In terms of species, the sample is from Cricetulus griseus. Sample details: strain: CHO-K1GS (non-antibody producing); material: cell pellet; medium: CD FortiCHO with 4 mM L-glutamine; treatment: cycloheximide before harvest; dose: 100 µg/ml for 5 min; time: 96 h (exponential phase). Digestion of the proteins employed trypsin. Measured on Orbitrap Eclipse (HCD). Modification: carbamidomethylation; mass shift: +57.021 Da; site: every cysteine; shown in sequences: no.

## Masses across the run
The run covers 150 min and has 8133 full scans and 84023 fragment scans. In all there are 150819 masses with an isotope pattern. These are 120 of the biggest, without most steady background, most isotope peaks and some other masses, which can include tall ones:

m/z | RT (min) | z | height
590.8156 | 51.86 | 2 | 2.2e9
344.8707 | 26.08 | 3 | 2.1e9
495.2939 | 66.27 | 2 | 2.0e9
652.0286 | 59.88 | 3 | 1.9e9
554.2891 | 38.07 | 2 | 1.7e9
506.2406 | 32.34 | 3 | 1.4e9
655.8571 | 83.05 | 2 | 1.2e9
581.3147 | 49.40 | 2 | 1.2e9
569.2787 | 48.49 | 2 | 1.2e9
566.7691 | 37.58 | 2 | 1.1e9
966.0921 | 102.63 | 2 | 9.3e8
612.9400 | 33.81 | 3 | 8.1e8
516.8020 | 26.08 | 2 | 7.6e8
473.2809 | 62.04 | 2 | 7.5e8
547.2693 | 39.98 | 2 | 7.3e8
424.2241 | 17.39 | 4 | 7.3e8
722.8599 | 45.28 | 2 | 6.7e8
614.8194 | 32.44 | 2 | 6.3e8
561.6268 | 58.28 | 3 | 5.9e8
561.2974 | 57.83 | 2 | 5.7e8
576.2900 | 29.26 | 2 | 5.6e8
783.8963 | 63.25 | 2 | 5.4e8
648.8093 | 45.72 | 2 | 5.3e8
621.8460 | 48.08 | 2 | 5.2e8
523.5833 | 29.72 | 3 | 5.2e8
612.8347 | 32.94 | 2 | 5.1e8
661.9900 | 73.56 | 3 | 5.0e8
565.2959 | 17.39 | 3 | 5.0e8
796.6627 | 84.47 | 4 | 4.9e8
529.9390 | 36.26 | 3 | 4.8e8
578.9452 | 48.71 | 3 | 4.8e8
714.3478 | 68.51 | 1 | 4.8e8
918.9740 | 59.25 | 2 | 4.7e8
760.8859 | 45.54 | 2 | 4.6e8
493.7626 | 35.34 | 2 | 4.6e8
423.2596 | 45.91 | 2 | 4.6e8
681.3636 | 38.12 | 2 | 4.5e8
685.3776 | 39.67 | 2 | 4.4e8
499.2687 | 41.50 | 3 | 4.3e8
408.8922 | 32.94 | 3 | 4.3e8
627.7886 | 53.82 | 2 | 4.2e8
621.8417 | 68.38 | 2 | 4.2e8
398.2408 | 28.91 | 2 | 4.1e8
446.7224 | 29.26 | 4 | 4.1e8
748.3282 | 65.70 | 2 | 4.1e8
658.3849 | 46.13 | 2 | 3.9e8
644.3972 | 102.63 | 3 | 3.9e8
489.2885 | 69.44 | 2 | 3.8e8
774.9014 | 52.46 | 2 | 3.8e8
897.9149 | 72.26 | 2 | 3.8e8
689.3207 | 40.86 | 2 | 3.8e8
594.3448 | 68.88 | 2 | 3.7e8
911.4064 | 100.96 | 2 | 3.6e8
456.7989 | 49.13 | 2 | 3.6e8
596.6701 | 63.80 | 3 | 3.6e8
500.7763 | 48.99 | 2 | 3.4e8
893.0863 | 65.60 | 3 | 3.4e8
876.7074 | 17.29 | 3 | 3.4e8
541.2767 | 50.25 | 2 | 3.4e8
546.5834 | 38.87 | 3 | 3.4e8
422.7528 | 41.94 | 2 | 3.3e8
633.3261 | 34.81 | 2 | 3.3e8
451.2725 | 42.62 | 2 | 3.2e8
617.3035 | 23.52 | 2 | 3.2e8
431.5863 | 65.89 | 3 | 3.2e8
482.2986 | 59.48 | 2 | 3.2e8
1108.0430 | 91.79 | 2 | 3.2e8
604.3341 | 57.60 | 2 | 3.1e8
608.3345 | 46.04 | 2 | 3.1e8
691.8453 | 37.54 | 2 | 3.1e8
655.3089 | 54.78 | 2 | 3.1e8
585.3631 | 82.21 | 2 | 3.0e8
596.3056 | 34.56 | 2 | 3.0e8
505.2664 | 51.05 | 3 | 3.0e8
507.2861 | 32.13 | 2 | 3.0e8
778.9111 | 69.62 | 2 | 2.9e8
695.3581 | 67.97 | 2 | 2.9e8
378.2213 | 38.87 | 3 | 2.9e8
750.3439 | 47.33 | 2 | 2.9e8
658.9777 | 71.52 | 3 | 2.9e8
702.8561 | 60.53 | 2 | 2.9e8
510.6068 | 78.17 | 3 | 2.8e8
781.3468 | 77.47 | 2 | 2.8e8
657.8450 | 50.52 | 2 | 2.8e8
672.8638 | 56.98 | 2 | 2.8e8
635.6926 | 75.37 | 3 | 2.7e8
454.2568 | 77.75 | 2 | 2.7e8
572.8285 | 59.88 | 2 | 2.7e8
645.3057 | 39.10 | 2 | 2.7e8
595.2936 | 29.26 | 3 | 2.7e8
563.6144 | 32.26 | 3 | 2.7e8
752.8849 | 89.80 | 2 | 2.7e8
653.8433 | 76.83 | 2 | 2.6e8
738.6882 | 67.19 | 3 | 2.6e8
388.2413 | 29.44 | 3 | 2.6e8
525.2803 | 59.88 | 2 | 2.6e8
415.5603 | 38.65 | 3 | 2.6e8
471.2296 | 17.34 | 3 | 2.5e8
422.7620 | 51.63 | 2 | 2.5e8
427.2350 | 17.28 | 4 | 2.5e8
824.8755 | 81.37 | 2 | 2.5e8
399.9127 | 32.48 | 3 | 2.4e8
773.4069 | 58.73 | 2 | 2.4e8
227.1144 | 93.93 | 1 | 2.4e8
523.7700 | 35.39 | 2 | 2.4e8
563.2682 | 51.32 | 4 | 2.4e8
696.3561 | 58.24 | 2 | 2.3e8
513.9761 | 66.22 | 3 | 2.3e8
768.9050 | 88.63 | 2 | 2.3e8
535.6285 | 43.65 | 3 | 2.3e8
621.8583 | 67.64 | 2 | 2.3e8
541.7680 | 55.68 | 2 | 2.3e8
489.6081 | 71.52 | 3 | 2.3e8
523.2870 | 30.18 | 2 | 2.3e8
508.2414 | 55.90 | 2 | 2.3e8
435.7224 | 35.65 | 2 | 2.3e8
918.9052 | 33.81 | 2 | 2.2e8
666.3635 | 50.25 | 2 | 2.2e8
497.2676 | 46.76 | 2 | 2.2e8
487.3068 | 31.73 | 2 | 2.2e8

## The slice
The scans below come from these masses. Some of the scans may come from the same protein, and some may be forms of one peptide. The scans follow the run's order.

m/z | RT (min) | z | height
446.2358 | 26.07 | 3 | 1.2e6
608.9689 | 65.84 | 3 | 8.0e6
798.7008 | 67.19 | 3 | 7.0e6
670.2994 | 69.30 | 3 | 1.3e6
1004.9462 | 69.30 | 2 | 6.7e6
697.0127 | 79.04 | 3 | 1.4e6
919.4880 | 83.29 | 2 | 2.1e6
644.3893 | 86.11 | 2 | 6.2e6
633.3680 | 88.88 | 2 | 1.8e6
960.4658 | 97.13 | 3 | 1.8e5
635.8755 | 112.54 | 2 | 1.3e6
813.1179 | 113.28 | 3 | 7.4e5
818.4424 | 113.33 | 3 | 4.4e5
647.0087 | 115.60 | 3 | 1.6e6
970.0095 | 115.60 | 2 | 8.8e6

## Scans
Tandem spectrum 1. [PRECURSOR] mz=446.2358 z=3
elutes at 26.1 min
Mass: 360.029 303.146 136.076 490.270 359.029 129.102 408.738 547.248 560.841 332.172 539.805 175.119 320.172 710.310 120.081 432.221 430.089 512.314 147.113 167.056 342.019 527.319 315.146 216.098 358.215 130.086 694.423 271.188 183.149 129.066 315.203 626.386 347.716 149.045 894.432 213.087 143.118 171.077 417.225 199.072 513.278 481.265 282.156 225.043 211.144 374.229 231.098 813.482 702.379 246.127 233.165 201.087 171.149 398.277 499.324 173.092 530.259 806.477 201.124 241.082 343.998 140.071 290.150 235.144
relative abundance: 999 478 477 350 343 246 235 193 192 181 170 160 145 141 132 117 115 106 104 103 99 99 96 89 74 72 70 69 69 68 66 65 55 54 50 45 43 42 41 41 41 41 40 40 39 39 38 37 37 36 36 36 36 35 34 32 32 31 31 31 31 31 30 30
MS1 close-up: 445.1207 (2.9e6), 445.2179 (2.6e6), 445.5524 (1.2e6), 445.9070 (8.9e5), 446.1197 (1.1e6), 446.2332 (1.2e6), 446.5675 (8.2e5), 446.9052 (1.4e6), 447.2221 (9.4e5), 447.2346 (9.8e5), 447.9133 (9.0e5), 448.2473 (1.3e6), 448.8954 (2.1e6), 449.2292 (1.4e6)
Candidate: EEVYTSSRPLR (very likely) / KVVAEVYDQER as its M+1 isotope (long shot)
More than one sequence is compatible with the scan.
Matched peaks (best match): y1 (175.119) | y6++ (358.215) | y7++ (408.738) | y8++ (490.270) | y9++ (539.805) | y8-H2O++ (481.265) | b2-H2O (241.082) | a2 (231.098) | internal-TSSR (432.221) | Y immonium (136.076)

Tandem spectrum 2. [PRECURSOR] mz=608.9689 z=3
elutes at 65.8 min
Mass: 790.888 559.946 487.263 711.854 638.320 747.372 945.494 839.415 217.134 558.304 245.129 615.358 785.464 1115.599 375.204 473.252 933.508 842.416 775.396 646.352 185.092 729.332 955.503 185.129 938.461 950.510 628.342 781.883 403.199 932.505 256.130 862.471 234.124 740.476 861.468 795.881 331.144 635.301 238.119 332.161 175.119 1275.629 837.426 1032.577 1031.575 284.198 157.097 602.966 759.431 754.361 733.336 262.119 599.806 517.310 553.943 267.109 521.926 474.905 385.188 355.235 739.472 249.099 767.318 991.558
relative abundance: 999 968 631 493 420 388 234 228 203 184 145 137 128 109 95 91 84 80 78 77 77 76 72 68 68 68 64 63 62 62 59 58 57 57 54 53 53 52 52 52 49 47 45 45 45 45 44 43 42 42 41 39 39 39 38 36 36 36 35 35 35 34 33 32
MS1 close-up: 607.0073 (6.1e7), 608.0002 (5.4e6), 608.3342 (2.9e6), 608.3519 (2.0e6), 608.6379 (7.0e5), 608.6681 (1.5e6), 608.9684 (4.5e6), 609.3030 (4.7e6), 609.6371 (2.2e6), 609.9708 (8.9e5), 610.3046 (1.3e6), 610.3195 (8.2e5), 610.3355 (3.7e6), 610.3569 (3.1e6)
Candidate: FPSAFCGICGLKPTGGR (near certain)
Matched peaks: y1 (175.119) | y5 (487.263) | y6 (615.358) | y8 (785.464) | y9 (945.494) | y9++ (473.252) | y11 (1115.599) | y11++ (558.304) | y12 (1275.629) | y12++ (638.320) | y13++ (711.854) | y14++ (747.372) | y15++ (790.888) | y16++ (839.415) | y16+++ (559.946) | b2 (245.129) | b3 (332.161) | b4 (403.199) | b7 (767.318) | y15-H2O++ (781.883) | b4-H2O (385.188) | a2 (217.134) | a4 (375.204) | precursor-H2O+++ (602.966) | internal-PS-CO (157.097) | internal-PS (185.092) | internal-PSA-H2O (238.119) | internal-PSA (256.130) | internal-CGI (331.144)
Apparently also in the isolation window: IAVAILEETTR [z=2] - b2 (185.129) | b3 (284.198) | b4 (355.235) | y5 (635.301) | y7 (861.468) | y8 (932.505) | y9 (1031.575)

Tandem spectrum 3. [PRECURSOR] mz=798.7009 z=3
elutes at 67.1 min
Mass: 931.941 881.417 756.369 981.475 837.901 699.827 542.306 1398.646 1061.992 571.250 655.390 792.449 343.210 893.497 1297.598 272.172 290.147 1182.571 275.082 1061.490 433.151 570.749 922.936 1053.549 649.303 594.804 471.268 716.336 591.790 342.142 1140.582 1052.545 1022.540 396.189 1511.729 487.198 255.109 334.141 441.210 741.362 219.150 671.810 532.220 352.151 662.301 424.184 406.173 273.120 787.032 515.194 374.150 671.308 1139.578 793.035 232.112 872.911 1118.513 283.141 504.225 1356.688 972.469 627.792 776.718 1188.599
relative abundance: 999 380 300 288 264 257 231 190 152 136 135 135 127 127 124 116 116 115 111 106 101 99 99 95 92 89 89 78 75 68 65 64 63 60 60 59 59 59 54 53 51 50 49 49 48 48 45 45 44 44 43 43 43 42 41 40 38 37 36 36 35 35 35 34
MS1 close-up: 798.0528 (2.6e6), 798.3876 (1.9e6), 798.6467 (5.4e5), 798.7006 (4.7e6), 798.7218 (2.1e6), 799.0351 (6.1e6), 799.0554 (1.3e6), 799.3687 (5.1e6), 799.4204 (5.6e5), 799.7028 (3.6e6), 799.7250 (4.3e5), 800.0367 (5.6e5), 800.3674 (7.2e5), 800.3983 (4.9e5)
Candidate: GTNCVTSYLTDCETHLAQAPR (near certain)
Matched peaks: y2 (272.172) | y3 (343.210) | y4 (471.268) | y5 (542.306) | y6 (655.390) | y7 (792.449) | y8 (893.497) | y9 (1022.540) | y10 (1182.571) | y10++ (591.790) | y11 (1297.598) | y11++ (649.303) | y12 (1398.646) | y12++ (699.827) | y13 (1511.729) | y13++ (756.369) | y14++ (837.901) | y15++ (881.417) | y16++ (931.941) | y17++ (981.475) | y18++ (1061.490) | y19++ (1118.513) | b3 (273.120) | b4 (433.151) | b5 (532.220) | y15-NH3++ (872.911) | y16-H2O++ (922.936) | y17-H2O++ (972.469) | b3-H2O (255.109) | b5-NH3 (515.194) | a5 (504.225) | internal-NC (275.082) | internal-TSY-H2O (334.141) | internal-TSY (352.151) | internal-NCV (374.150) | y18++ 13C (1061.992)

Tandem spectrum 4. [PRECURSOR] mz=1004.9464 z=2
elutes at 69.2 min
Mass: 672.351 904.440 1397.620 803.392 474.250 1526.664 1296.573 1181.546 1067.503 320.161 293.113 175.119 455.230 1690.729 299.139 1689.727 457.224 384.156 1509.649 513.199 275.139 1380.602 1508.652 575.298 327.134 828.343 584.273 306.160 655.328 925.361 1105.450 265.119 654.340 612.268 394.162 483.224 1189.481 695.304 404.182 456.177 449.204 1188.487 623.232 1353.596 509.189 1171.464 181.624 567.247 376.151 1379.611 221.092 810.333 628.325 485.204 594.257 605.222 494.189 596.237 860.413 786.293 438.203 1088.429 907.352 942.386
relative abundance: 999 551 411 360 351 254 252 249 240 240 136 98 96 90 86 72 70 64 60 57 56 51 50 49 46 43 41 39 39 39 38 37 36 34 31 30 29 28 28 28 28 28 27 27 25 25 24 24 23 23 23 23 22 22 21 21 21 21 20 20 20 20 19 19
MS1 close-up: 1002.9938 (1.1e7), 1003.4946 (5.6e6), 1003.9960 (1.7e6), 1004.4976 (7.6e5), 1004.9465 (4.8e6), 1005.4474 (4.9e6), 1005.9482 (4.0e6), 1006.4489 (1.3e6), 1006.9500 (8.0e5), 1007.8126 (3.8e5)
Candidate: VGYYETDNYTMPTPAMR (near certain)
Matched peaks: y1 (175.119) | y2 (306.160) | y4 (474.250) | y5 (575.298) | y6 (672.351) | y7 (803.392) | y8 (904.440) | y9 (1067.503) | y10 (1181.546) | y11 (1296.573) | y12 (1397.620) | y13 (1526.664) | y14 (1689.727) | b3 (320.161) | b4 (483.224) | b5 (612.268) | b7 (828.343) | b8 (942.386) | b9 (1105.450) | y4-NH3 (457.224) | y6-H2O (654.340) | y6-NH3 (655.328) | y12-H2O (1379.611) | y12-NH3 (1380.602) | y13-H2O (1508.652) | y13-NH3 (1509.649) | b5-H2O (594.257) | b6-H2O (695.304) | b7-H2O (810.333) | b8-NH3 (925.361) | b9-NH3 (1088.429) | b10-H2O (1188.487) | b10-NH3 (1189.481) | a4 (455.230) | a5 (584.273) | internal-GY (221.092) | internal-YT (265.119) | internal-YE (293.113) | internal-YY-CO (299.139) | internal-YY (327.134) | internal-YET-H2O (376.151) | internal-GYY (384.156) | internal-YET (394.162) | internal-YYE (456.177) | internal-TDNY (494.189) | internal-YETD (509.189) | internal-GYYE (513.199) | y14 13C (1690.729)

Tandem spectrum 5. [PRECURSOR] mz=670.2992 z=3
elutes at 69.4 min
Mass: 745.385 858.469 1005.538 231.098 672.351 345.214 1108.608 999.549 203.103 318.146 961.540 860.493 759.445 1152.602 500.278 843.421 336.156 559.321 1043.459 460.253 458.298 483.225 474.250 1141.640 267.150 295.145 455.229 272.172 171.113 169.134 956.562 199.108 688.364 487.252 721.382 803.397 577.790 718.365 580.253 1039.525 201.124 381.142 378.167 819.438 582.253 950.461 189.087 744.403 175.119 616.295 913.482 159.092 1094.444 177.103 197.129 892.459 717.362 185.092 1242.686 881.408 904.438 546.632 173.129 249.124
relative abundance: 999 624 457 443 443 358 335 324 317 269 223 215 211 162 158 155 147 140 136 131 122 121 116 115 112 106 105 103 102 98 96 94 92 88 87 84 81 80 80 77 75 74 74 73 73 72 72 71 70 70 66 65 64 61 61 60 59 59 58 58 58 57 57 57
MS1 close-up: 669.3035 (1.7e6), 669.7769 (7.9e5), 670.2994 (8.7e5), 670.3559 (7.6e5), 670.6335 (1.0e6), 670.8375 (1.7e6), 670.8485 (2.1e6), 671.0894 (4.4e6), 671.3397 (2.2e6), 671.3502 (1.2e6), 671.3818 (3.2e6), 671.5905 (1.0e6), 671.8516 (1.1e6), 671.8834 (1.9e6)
Same neutral mass as scan 4, in a different charge state and at about the same time. Recurring here: scan 4's b4, y1, y4, y6, y7 and y8.
Candidate: VGYYETDNYTMPTPAMR (very likely)
Matched peaks: y1 (175.119) | y4 (474.250) | y6 (672.351) | y7 (803.397) | y8 (904.438) | b4 (483.225) | a4 (455.229)

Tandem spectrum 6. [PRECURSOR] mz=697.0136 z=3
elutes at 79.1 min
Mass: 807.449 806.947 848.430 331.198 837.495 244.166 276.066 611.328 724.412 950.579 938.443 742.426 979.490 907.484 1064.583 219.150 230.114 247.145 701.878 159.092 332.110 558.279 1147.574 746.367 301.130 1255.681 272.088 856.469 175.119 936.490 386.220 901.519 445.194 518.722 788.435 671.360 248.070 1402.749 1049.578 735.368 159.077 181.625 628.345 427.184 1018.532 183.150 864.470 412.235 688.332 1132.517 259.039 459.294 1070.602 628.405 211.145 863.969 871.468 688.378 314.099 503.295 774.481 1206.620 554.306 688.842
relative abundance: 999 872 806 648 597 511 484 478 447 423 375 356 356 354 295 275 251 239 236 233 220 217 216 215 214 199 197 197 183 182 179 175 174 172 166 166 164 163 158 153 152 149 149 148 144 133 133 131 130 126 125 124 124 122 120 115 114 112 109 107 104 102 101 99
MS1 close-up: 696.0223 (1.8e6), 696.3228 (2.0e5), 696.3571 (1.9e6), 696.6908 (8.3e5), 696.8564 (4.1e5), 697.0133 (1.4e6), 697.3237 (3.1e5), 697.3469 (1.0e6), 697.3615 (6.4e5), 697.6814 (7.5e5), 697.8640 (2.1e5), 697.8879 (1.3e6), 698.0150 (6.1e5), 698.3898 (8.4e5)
Candidate: DCSNPLFGQTLNPWKPSK (near certain)
Matched peaks: y3 (331.198) | y4 (459.294) | y6 (742.426) | y7 (856.469) | y9 (1070.602) | y11 (1255.681) | y11++ (628.345) | y12 (1402.749) | y12++ (701.878) | y14++ (806.947) | y15++ (863.969) | y16++ (907.484) | b2 (276.066) | y6-H2O (724.412) | a2 (248.070) | internal-PWK (412.235) | W immonium (159.092) | y14++ 13C (807.449) | y15++ 13C (864.470)

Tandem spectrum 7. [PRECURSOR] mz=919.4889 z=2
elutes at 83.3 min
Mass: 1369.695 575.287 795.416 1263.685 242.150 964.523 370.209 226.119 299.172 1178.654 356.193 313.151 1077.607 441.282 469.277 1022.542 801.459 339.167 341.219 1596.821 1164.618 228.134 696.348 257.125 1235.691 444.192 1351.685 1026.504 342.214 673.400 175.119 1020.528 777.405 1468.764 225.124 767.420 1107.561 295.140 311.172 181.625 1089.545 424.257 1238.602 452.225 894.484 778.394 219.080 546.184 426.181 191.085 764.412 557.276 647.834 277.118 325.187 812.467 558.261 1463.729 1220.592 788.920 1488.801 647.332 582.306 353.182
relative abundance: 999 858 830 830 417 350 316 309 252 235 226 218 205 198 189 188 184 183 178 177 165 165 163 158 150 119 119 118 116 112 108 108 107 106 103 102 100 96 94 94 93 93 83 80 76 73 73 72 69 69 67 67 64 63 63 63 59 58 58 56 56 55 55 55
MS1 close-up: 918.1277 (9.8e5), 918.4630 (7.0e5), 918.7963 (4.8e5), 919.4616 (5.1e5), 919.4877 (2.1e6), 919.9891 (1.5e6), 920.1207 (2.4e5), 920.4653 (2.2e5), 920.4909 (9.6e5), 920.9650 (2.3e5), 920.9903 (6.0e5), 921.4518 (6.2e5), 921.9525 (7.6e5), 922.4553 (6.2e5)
Candidate: LQGAVPFVHTNVPQSML (near certain)
Matched peaks: y5 (575.287) | y9 (1026.504) | y12 (1369.695) | y13 (1468.764) | y15 (1596.821) | b2 (242.150) | b3 (299.172) | b4 (370.209) | b5 (469.277) | b8 (812.467) | b11 (1164.618) | b12 (1263.685) | b14 (1488.801) | y5-H2O (557.276) | y5-NH3 (558.261) | y10-H2O (1107.561) | y12-H2O (1351.685) | b2-NH3 (225.124) | b4-NH3 (353.182) | a4 (342.214) | a5 (441.282) | a12 (1235.691) | internal-SM-CO (191.085) | internal-SM (219.080) | internal-PQ (226.119) | internal-GAV (228.134) | internal-QGA (257.125) | internal-PQS-H2O (295.140) | internal-NVP (311.172) | internal-PQS (313.151) | internal-VPQ (325.187) | internal-QGAV (356.193) | internal-PQSM (444.192) | internal-VHTN (452.225) | internal-PFVHT (582.306) | internal-PFVHTN (696.348)

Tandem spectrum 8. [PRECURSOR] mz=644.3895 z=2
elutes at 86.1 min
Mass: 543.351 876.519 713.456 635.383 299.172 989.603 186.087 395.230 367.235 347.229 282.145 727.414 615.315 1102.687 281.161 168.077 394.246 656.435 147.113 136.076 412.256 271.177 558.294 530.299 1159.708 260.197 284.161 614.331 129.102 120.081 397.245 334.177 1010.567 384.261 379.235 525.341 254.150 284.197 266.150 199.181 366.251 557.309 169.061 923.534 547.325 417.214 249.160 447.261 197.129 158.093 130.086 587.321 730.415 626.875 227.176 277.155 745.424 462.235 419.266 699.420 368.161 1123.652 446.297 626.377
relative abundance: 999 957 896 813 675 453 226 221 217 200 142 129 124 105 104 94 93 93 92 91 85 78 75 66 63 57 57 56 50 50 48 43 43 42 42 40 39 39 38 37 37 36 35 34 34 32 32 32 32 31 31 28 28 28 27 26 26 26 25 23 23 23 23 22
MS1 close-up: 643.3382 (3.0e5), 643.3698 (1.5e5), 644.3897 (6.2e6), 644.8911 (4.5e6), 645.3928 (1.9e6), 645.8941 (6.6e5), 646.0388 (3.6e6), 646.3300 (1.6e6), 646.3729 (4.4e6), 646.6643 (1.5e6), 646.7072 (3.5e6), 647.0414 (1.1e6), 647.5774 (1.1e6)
Candidate: QGLLYGIPVSLK (near certain)
Matched peaks: y1 (147.113) | y2 (260.197) | y3 (347.229) | y4 (446.297) | y5 (543.351) | y6 (656.435) | y7 (713.456) | y8 (876.519) | y9 (989.603) | y10 (1102.687) | y11 (1159.708) | b2 (186.087) | b3 (299.172) | b4 (412.256) | b7 (745.424) | y1-H2O (129.102) | y1-NH3 (130.086) | y5-H2O (525.341) | b2-H2O (168.077) | b2-NH3 (169.061) | b3-H2O (281.161) | b3-NH3 (282.145) | b4-H2O (394.246) | b4-NH3 (395.230) | b5-H2O (557.309) | b5-NH3 (558.294) | b6-H2O (614.331) | b6-NH3 (615.315) | b7-H2O (727.414) | b9-H2O (923.534) | b10-H2O (1010.567) | b11-H2O (1123.652) | a2 (158.093) | a3 (271.177) | a4 (384.261) | precursor-H2O++ (635.383) | internal-PV (197.129) | internal-LL-CO (199.181) | internal-LL (227.176) | internal-LY-CO (249.160) | internal-PVS-H2O (266.150) | internal-LY (277.155) | internal-PVS (284.161) | internal-GLL (284.197) | internal-LYG (334.177) | internal-GIPV (367.235) | internal-IPVS (397.245) | internal-GLLY (447.261) | Y immonium (136.076)

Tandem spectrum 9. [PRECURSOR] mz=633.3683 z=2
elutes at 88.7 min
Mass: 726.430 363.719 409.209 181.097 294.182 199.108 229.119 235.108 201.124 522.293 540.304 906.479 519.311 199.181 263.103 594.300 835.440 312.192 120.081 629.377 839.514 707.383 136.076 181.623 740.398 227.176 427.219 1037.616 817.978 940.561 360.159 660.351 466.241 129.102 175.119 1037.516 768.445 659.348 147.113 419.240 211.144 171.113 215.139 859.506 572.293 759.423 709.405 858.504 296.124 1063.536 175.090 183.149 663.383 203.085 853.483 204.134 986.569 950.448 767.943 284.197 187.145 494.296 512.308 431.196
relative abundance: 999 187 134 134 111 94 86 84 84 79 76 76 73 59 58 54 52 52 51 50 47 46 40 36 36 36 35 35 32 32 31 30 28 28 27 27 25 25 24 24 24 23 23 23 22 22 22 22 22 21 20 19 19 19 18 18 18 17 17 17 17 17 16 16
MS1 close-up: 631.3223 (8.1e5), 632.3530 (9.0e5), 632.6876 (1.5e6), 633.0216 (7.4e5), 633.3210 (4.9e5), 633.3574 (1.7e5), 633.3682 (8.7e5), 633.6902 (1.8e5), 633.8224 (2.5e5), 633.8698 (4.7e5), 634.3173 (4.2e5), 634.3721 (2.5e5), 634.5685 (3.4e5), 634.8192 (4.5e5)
Candidate: LDPTIPPLPFR (near certain)
Matched peaks: y1 (175.119) | y3 (419.240) | y5 (629.377) | y6 (726.430) | y6++ (363.719) | y7 (839.514) | y8 (940.561) | y9 (1037.616) | y9++ (519.311) | b2 (229.119) | b4 (427.219) | b5 (540.304) | y6-NH3 (709.405) | b4-H2O (409.209) | b5-H2O (522.293) | a2 (201.124) | a5 (512.308) | internal-PT-CO (171.113) | internal-PT-H2O (181.097) | internal-IP-CO (183.149) | internal-TI-CO (187.145) | internal-PT (199.108) | internal-IP (211.144) | internal-TI (215.139) | internal-PTI-H2O (294.182) | internal-PTI (312.192) | F immonium (120.081)

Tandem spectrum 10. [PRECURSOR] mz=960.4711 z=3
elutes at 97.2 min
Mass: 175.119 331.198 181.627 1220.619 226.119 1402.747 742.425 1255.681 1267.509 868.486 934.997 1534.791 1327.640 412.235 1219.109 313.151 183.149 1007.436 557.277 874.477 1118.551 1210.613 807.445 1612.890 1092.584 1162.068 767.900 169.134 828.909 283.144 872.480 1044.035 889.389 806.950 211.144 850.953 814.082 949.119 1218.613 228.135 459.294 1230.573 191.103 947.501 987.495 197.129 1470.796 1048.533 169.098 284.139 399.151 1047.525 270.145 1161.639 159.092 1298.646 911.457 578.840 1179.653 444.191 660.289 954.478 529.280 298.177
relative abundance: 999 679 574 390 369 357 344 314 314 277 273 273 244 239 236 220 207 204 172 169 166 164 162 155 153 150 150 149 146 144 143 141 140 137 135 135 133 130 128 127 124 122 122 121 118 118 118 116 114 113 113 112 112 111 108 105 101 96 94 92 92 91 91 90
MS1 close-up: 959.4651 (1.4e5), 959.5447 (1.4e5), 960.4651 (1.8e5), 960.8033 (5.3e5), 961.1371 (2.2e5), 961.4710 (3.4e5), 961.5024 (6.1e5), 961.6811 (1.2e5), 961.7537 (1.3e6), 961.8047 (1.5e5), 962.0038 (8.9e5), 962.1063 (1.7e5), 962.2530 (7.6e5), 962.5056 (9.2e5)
Against scan 6, the neutral mass is about 790.37 Da heavier. The peaks in common include scan 6's y3, y4, y6, y11, y12 and y14++.
Candidate: PQSMLSFDCSNPLFGQTLNPWKPSK (near certain)
Matched peaks: y3 (331.198) | y4 (459.294) | y6 (742.425) | y11 (1255.681) | y12 (1402.747) | y14 (1612.890) | y14++ (806.950) | y17++ (987.495) | y19++ (1118.551) | y20++ (1162.068) | y21++ (1218.613) | y23++ (1327.640) | b2 (226.119) | b3 (313.151) | b4 (444.191) | b5 (557.277) | b11 (1267.509) | a5 (529.280) | internal-PWK (412.235) | W immonium (159.092) | y14++ 13C (807.445) | y21++ 13C (1219.109)

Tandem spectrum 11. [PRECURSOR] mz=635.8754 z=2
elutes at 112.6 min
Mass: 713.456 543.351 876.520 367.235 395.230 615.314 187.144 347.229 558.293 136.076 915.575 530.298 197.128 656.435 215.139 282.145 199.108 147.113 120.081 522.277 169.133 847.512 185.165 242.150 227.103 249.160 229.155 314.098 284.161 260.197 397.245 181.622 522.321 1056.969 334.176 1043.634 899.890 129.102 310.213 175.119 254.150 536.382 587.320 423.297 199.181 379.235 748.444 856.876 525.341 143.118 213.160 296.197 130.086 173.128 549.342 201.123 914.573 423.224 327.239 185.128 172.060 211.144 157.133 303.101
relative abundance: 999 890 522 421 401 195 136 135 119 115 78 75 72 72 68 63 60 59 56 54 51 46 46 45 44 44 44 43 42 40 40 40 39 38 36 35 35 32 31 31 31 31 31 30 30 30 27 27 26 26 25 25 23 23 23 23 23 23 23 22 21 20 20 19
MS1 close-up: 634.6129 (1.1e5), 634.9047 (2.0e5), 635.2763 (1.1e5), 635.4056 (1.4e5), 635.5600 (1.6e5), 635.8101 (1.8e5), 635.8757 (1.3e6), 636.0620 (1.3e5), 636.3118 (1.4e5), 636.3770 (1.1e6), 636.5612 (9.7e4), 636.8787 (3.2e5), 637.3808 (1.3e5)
Compared with scan 8, this peptide measures about 17.03 Da lighter. Recurring here: scan 8's y1, y2, y3, y5, y6, y7 and y8. Moved by the same mass: that scan's b3 to 282.145, b4 to 395.230.
Candidate: [-17.0265]-QGLLYGIPVSLK (near certain)
Matched peaks: y1 (147.113) | y2 (260.197) | y3 (347.229) | y5 (543.351) | y6 (656.435) | y7 (713.456) | y8 (876.520) | b3 (282.145) | b4 (395.230) | b5 (558.293) | b6 (615.314) | y1-H2O (129.102) | y1-NH3 (130.086) | y5-H2O (525.341) | a3 (254.150) | a4 (367.235) | a5 (530.298) | a6 (587.320) | internal-PV-CO (169.133) | internal-SL-CO (173.128) | internal-PV (197.128) | internal-SL (201.123) | internal-IP (211.144) | internal-PVS (284.161) | internal-IPV (310.213) | internal-LYG (334.176) | internal-IPVS (397.245) | Y immonium (136.076)

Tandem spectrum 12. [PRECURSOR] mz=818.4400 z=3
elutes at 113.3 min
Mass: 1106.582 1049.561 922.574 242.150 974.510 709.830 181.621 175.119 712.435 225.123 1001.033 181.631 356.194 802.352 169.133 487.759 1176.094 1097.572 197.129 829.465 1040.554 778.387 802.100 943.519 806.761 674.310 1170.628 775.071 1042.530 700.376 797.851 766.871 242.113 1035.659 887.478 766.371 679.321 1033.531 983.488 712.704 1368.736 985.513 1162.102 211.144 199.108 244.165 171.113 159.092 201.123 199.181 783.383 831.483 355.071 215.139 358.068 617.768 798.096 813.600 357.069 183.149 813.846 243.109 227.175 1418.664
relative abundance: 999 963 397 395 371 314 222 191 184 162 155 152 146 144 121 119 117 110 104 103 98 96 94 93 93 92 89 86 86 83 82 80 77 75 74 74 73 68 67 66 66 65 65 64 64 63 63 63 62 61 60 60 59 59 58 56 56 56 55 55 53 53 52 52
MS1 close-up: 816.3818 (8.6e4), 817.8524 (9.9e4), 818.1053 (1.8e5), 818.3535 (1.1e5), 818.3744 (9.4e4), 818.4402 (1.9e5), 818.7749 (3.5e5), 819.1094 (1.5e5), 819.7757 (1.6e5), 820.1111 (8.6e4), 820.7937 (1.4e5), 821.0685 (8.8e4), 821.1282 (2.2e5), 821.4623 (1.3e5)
Candidate: LQNPDLDSEALLALPLPQLVQK with a calcium ion in place of two protons (+37.947 Da) (unlocalised) (toss-up)
Matched peaks: y4++ (244.165) | y6 (712.435) | y8 (922.574) | y9 (1035.659) | y15++ (829.465) | y17++ (943.519) | y18++ (1001.033) | y19++ (1049.561) | y20++ (1106.582) | b2 (242.150) | b3 (356.194) | y19-H2O++ (1040.554) | y20-H2O++ (1097.572) | y21-NH3++ (1162.102) | b2-NH3 (225.123) | internal-LP-CO (183.149) | internal-LL-CO (199.181) | internal-LP (211.144) | internal-LL (227.175) | internal-QN (243.109)

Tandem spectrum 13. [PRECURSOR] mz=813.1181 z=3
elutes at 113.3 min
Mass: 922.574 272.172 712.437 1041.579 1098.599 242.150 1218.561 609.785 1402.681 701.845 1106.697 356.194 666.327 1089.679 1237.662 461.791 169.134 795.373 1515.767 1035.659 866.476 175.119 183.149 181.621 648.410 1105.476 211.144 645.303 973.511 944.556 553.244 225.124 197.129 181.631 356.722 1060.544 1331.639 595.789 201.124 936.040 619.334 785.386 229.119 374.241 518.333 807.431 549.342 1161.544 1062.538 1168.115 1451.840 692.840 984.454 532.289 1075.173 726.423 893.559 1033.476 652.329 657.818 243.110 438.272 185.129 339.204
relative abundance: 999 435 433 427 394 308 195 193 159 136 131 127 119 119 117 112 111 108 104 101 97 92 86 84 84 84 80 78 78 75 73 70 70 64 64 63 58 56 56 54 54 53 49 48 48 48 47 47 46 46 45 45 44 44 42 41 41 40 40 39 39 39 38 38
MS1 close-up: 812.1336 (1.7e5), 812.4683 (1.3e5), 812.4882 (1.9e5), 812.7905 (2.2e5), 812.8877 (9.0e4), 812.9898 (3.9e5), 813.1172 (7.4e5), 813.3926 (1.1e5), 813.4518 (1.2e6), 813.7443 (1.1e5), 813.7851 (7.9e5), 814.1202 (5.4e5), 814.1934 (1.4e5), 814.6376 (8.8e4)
Candidate: LQNPDLDSEALLALPLPQLVQK, carrying a sodium ion in place of a proton (+21.982 Da) at an undetermined site (toss-up)
Matched peaks: y3 (374.241) | y6 (712.437) | y6++ (356.722) | y8 (922.574) | y8++ (461.791) | y9 (1035.659) | y9++ (518.333) | y10 (1106.697) | y19++ (1041.579) | y20++ (1098.599) | b2 (242.150) | b3 (356.194) | b10 (1105.476) | b11 (1218.561) | b12 (1331.639) | b13 (1402.681) | b14 (1515.767) | b2-NH3 (225.124) | internal-LP-CO (183.149) | internal-AL (185.129) | internal-DL-CO (201.124) | internal-LP (211.144) | internal-DL (229.119) | internal-QN (243.110) | internal-LPQ (339.204) | internal-PQLV (438.272) | internal-PLPQL (549.342) | internal-PLPQLV (648.410)

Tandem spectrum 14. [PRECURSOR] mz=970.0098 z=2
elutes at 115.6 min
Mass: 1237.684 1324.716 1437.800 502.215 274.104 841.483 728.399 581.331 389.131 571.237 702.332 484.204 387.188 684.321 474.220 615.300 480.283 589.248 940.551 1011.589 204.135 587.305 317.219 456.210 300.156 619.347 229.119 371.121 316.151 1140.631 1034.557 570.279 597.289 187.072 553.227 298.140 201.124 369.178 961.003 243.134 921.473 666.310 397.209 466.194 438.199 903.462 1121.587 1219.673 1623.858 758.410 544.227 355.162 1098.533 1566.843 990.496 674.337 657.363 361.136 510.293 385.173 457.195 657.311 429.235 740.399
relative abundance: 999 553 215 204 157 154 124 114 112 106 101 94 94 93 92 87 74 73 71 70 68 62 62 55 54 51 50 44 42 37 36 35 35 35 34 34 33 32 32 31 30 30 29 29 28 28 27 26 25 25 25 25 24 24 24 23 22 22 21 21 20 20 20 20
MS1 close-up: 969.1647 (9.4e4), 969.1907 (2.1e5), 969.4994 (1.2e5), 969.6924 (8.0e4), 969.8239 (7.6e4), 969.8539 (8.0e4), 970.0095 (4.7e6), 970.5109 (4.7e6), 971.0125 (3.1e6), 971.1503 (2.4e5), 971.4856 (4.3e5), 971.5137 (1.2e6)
Candidate: LDSGELSPEAVLFTYLGK (near certain)
Matched peaks: y2 (204.135) | y3 (317.219) | y4 (480.283) | y5 (581.331) | y6 (728.399) | y7 (841.483) | y8 (940.551) | y9 (1011.589) | y10 (1140.631) | y11 (1237.684) | y11++ (619.347) | y12 (1324.716) | y13 (1437.800) | y14 (1566.843) | y15 (1623.858) | b2 (229.119) | b3 (316.151) | b5 (502.215) | b6 (615.300) | b7 (702.332) | b11 (1098.533) | y11-H2O (1219.673) | b3-H2O (298.140) | b4-H2O (355.162) | b5-H2O (484.204) | b6-H2O (597.289) | b7-H2O (684.321) | a2 (201.124) | a5 (474.220) | a6 (587.305) | a7 (674.337) | precursor-H2O++ (961.003) | internal-GE (187.072) | internal-EL (243.134) | internal-SGE (274.104) | internal-GEL (300.156) | internal-SPEA (385.173) | internal-SGEL (387.188) | internal-DSGE (389.131) | internal-PEAV (397.209) | internal-PEAVL (510.293) | internal-PEAVLF (657.363)

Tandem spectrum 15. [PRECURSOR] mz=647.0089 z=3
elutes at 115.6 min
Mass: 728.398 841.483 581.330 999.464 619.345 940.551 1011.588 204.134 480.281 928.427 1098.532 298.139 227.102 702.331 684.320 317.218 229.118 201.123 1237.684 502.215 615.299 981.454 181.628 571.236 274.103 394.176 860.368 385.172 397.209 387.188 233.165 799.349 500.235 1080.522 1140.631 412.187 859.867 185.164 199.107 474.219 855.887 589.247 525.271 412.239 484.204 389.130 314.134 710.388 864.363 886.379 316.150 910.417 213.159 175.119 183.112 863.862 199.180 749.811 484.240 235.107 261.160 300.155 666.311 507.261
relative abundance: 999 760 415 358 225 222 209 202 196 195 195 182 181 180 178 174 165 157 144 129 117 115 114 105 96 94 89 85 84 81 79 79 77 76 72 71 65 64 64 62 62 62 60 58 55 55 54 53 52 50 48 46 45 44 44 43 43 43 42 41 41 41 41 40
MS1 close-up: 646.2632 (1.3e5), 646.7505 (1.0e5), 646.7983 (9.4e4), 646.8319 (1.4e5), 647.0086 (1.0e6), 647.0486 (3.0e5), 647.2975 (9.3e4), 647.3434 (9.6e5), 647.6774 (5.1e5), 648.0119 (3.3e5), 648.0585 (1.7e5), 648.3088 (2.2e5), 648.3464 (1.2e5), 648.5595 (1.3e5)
The same neutral mass as scan 14, at another charge and at about the same time. Recurring here: scan 14's y5, y6, y7, y8, y9, y10, y11 and y11++.
Candidate: LDSGELSPEAVLFTYLGK (near certain)
Matched peaks: y2 (204.134) | y3 (317.218) | y4 (480.281) | y5 (581.330) | y6 (728.398) | y7 (841.483) | y8 (940.551) | y9 (1011.588) | y10 (1140.631) | y11 (1237.684) | y11++ (619.345) | b2 (229.118) | b3 (316.150) | b5 (502.215) | b6 (615.299) | b7 (702.331) | b9 (928.427) | b10 (999.464) | b11 (1098.532) | y6-H2O (710.388) | y7-H2O++ (412.239) | b3-H2O (298.139) | b5-H2O (484.204) | b7-H2O (684.320) | b9-H2O (910.417) | b10-H2O (981.454) | b11-H2O (1080.522) | a2 (201.123) | a5 (474.219) | internal-VL-CO (185.164) | internal-PE-CO (199.107) | internal-VL (213.159) | internal-PE (227.102) | internal-LF-CO (233.165) | internal-LF (261.160) | internal-SGE (274.103) | internal-GEL (300.155) | internal-SPE (314.134) | internal-SPEA (385.172) | internal-SGEL (387.188) | internal-DSGE (389.130) | internal-FTY-H2O (394.176) | internal-PEAV (397.209) | internal-FTY (412.187) | internal-LFTY (525.271)

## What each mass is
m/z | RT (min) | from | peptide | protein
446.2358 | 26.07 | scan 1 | EEVYTSSRPLR | Faah
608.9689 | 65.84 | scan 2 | FPSAFCGICGLKPTGGR | Faah
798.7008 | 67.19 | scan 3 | GTNCVTSYLTDCETHLAQAPR | Faah
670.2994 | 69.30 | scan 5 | VGYYETDNYTMPTPAMR | Faah
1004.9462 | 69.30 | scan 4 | VGYYETDNYTMPTPAMR | Faah
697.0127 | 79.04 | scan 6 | DCSNPLFGQTLNPWKPSK | Faah
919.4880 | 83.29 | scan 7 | LQGAVPFVHTNVPQSML | Faah
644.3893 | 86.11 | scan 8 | QGLLYGIPVSLK | Faah
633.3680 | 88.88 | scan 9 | LDPTIPPLPFR | Faah
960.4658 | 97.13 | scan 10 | PQSMLSFDCSNPLFGQTLNPWKPSK | Faah
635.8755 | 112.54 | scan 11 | [-17.0265]-QGLLYGIPVSLK | Faah
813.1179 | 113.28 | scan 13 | LQNPDLDSEALLALPLPQLVQK with a sodium ion in place of a proton (+21.982 Da); the site is not settled (only a guess) | Faah, if the peptide is right
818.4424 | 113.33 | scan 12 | LQNPDLDSEALLALPLPQLVQK with a calcium ion in place of two protons (+37.947 Da); the site is not settled (only a guess) | Faah, if the peptide is right
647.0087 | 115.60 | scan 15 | LDSGELSPEAVLFTYLGK | Faah
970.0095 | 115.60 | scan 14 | LDSGELSPEAVLFTYLGK | Faah

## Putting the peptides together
- Scans 1, 2, 3, 4, 5, 6, 7, 8, 9, 10, 11, 14 and 15: 10 peptides of Fatty-acid amide hydrolase 1 (Faah, G3GYM8). These scans cover residues 86-103, 110-142, 176-212, 244-260 and 305-343 of its 579 residues. Scans 12 and 13 may belong here too.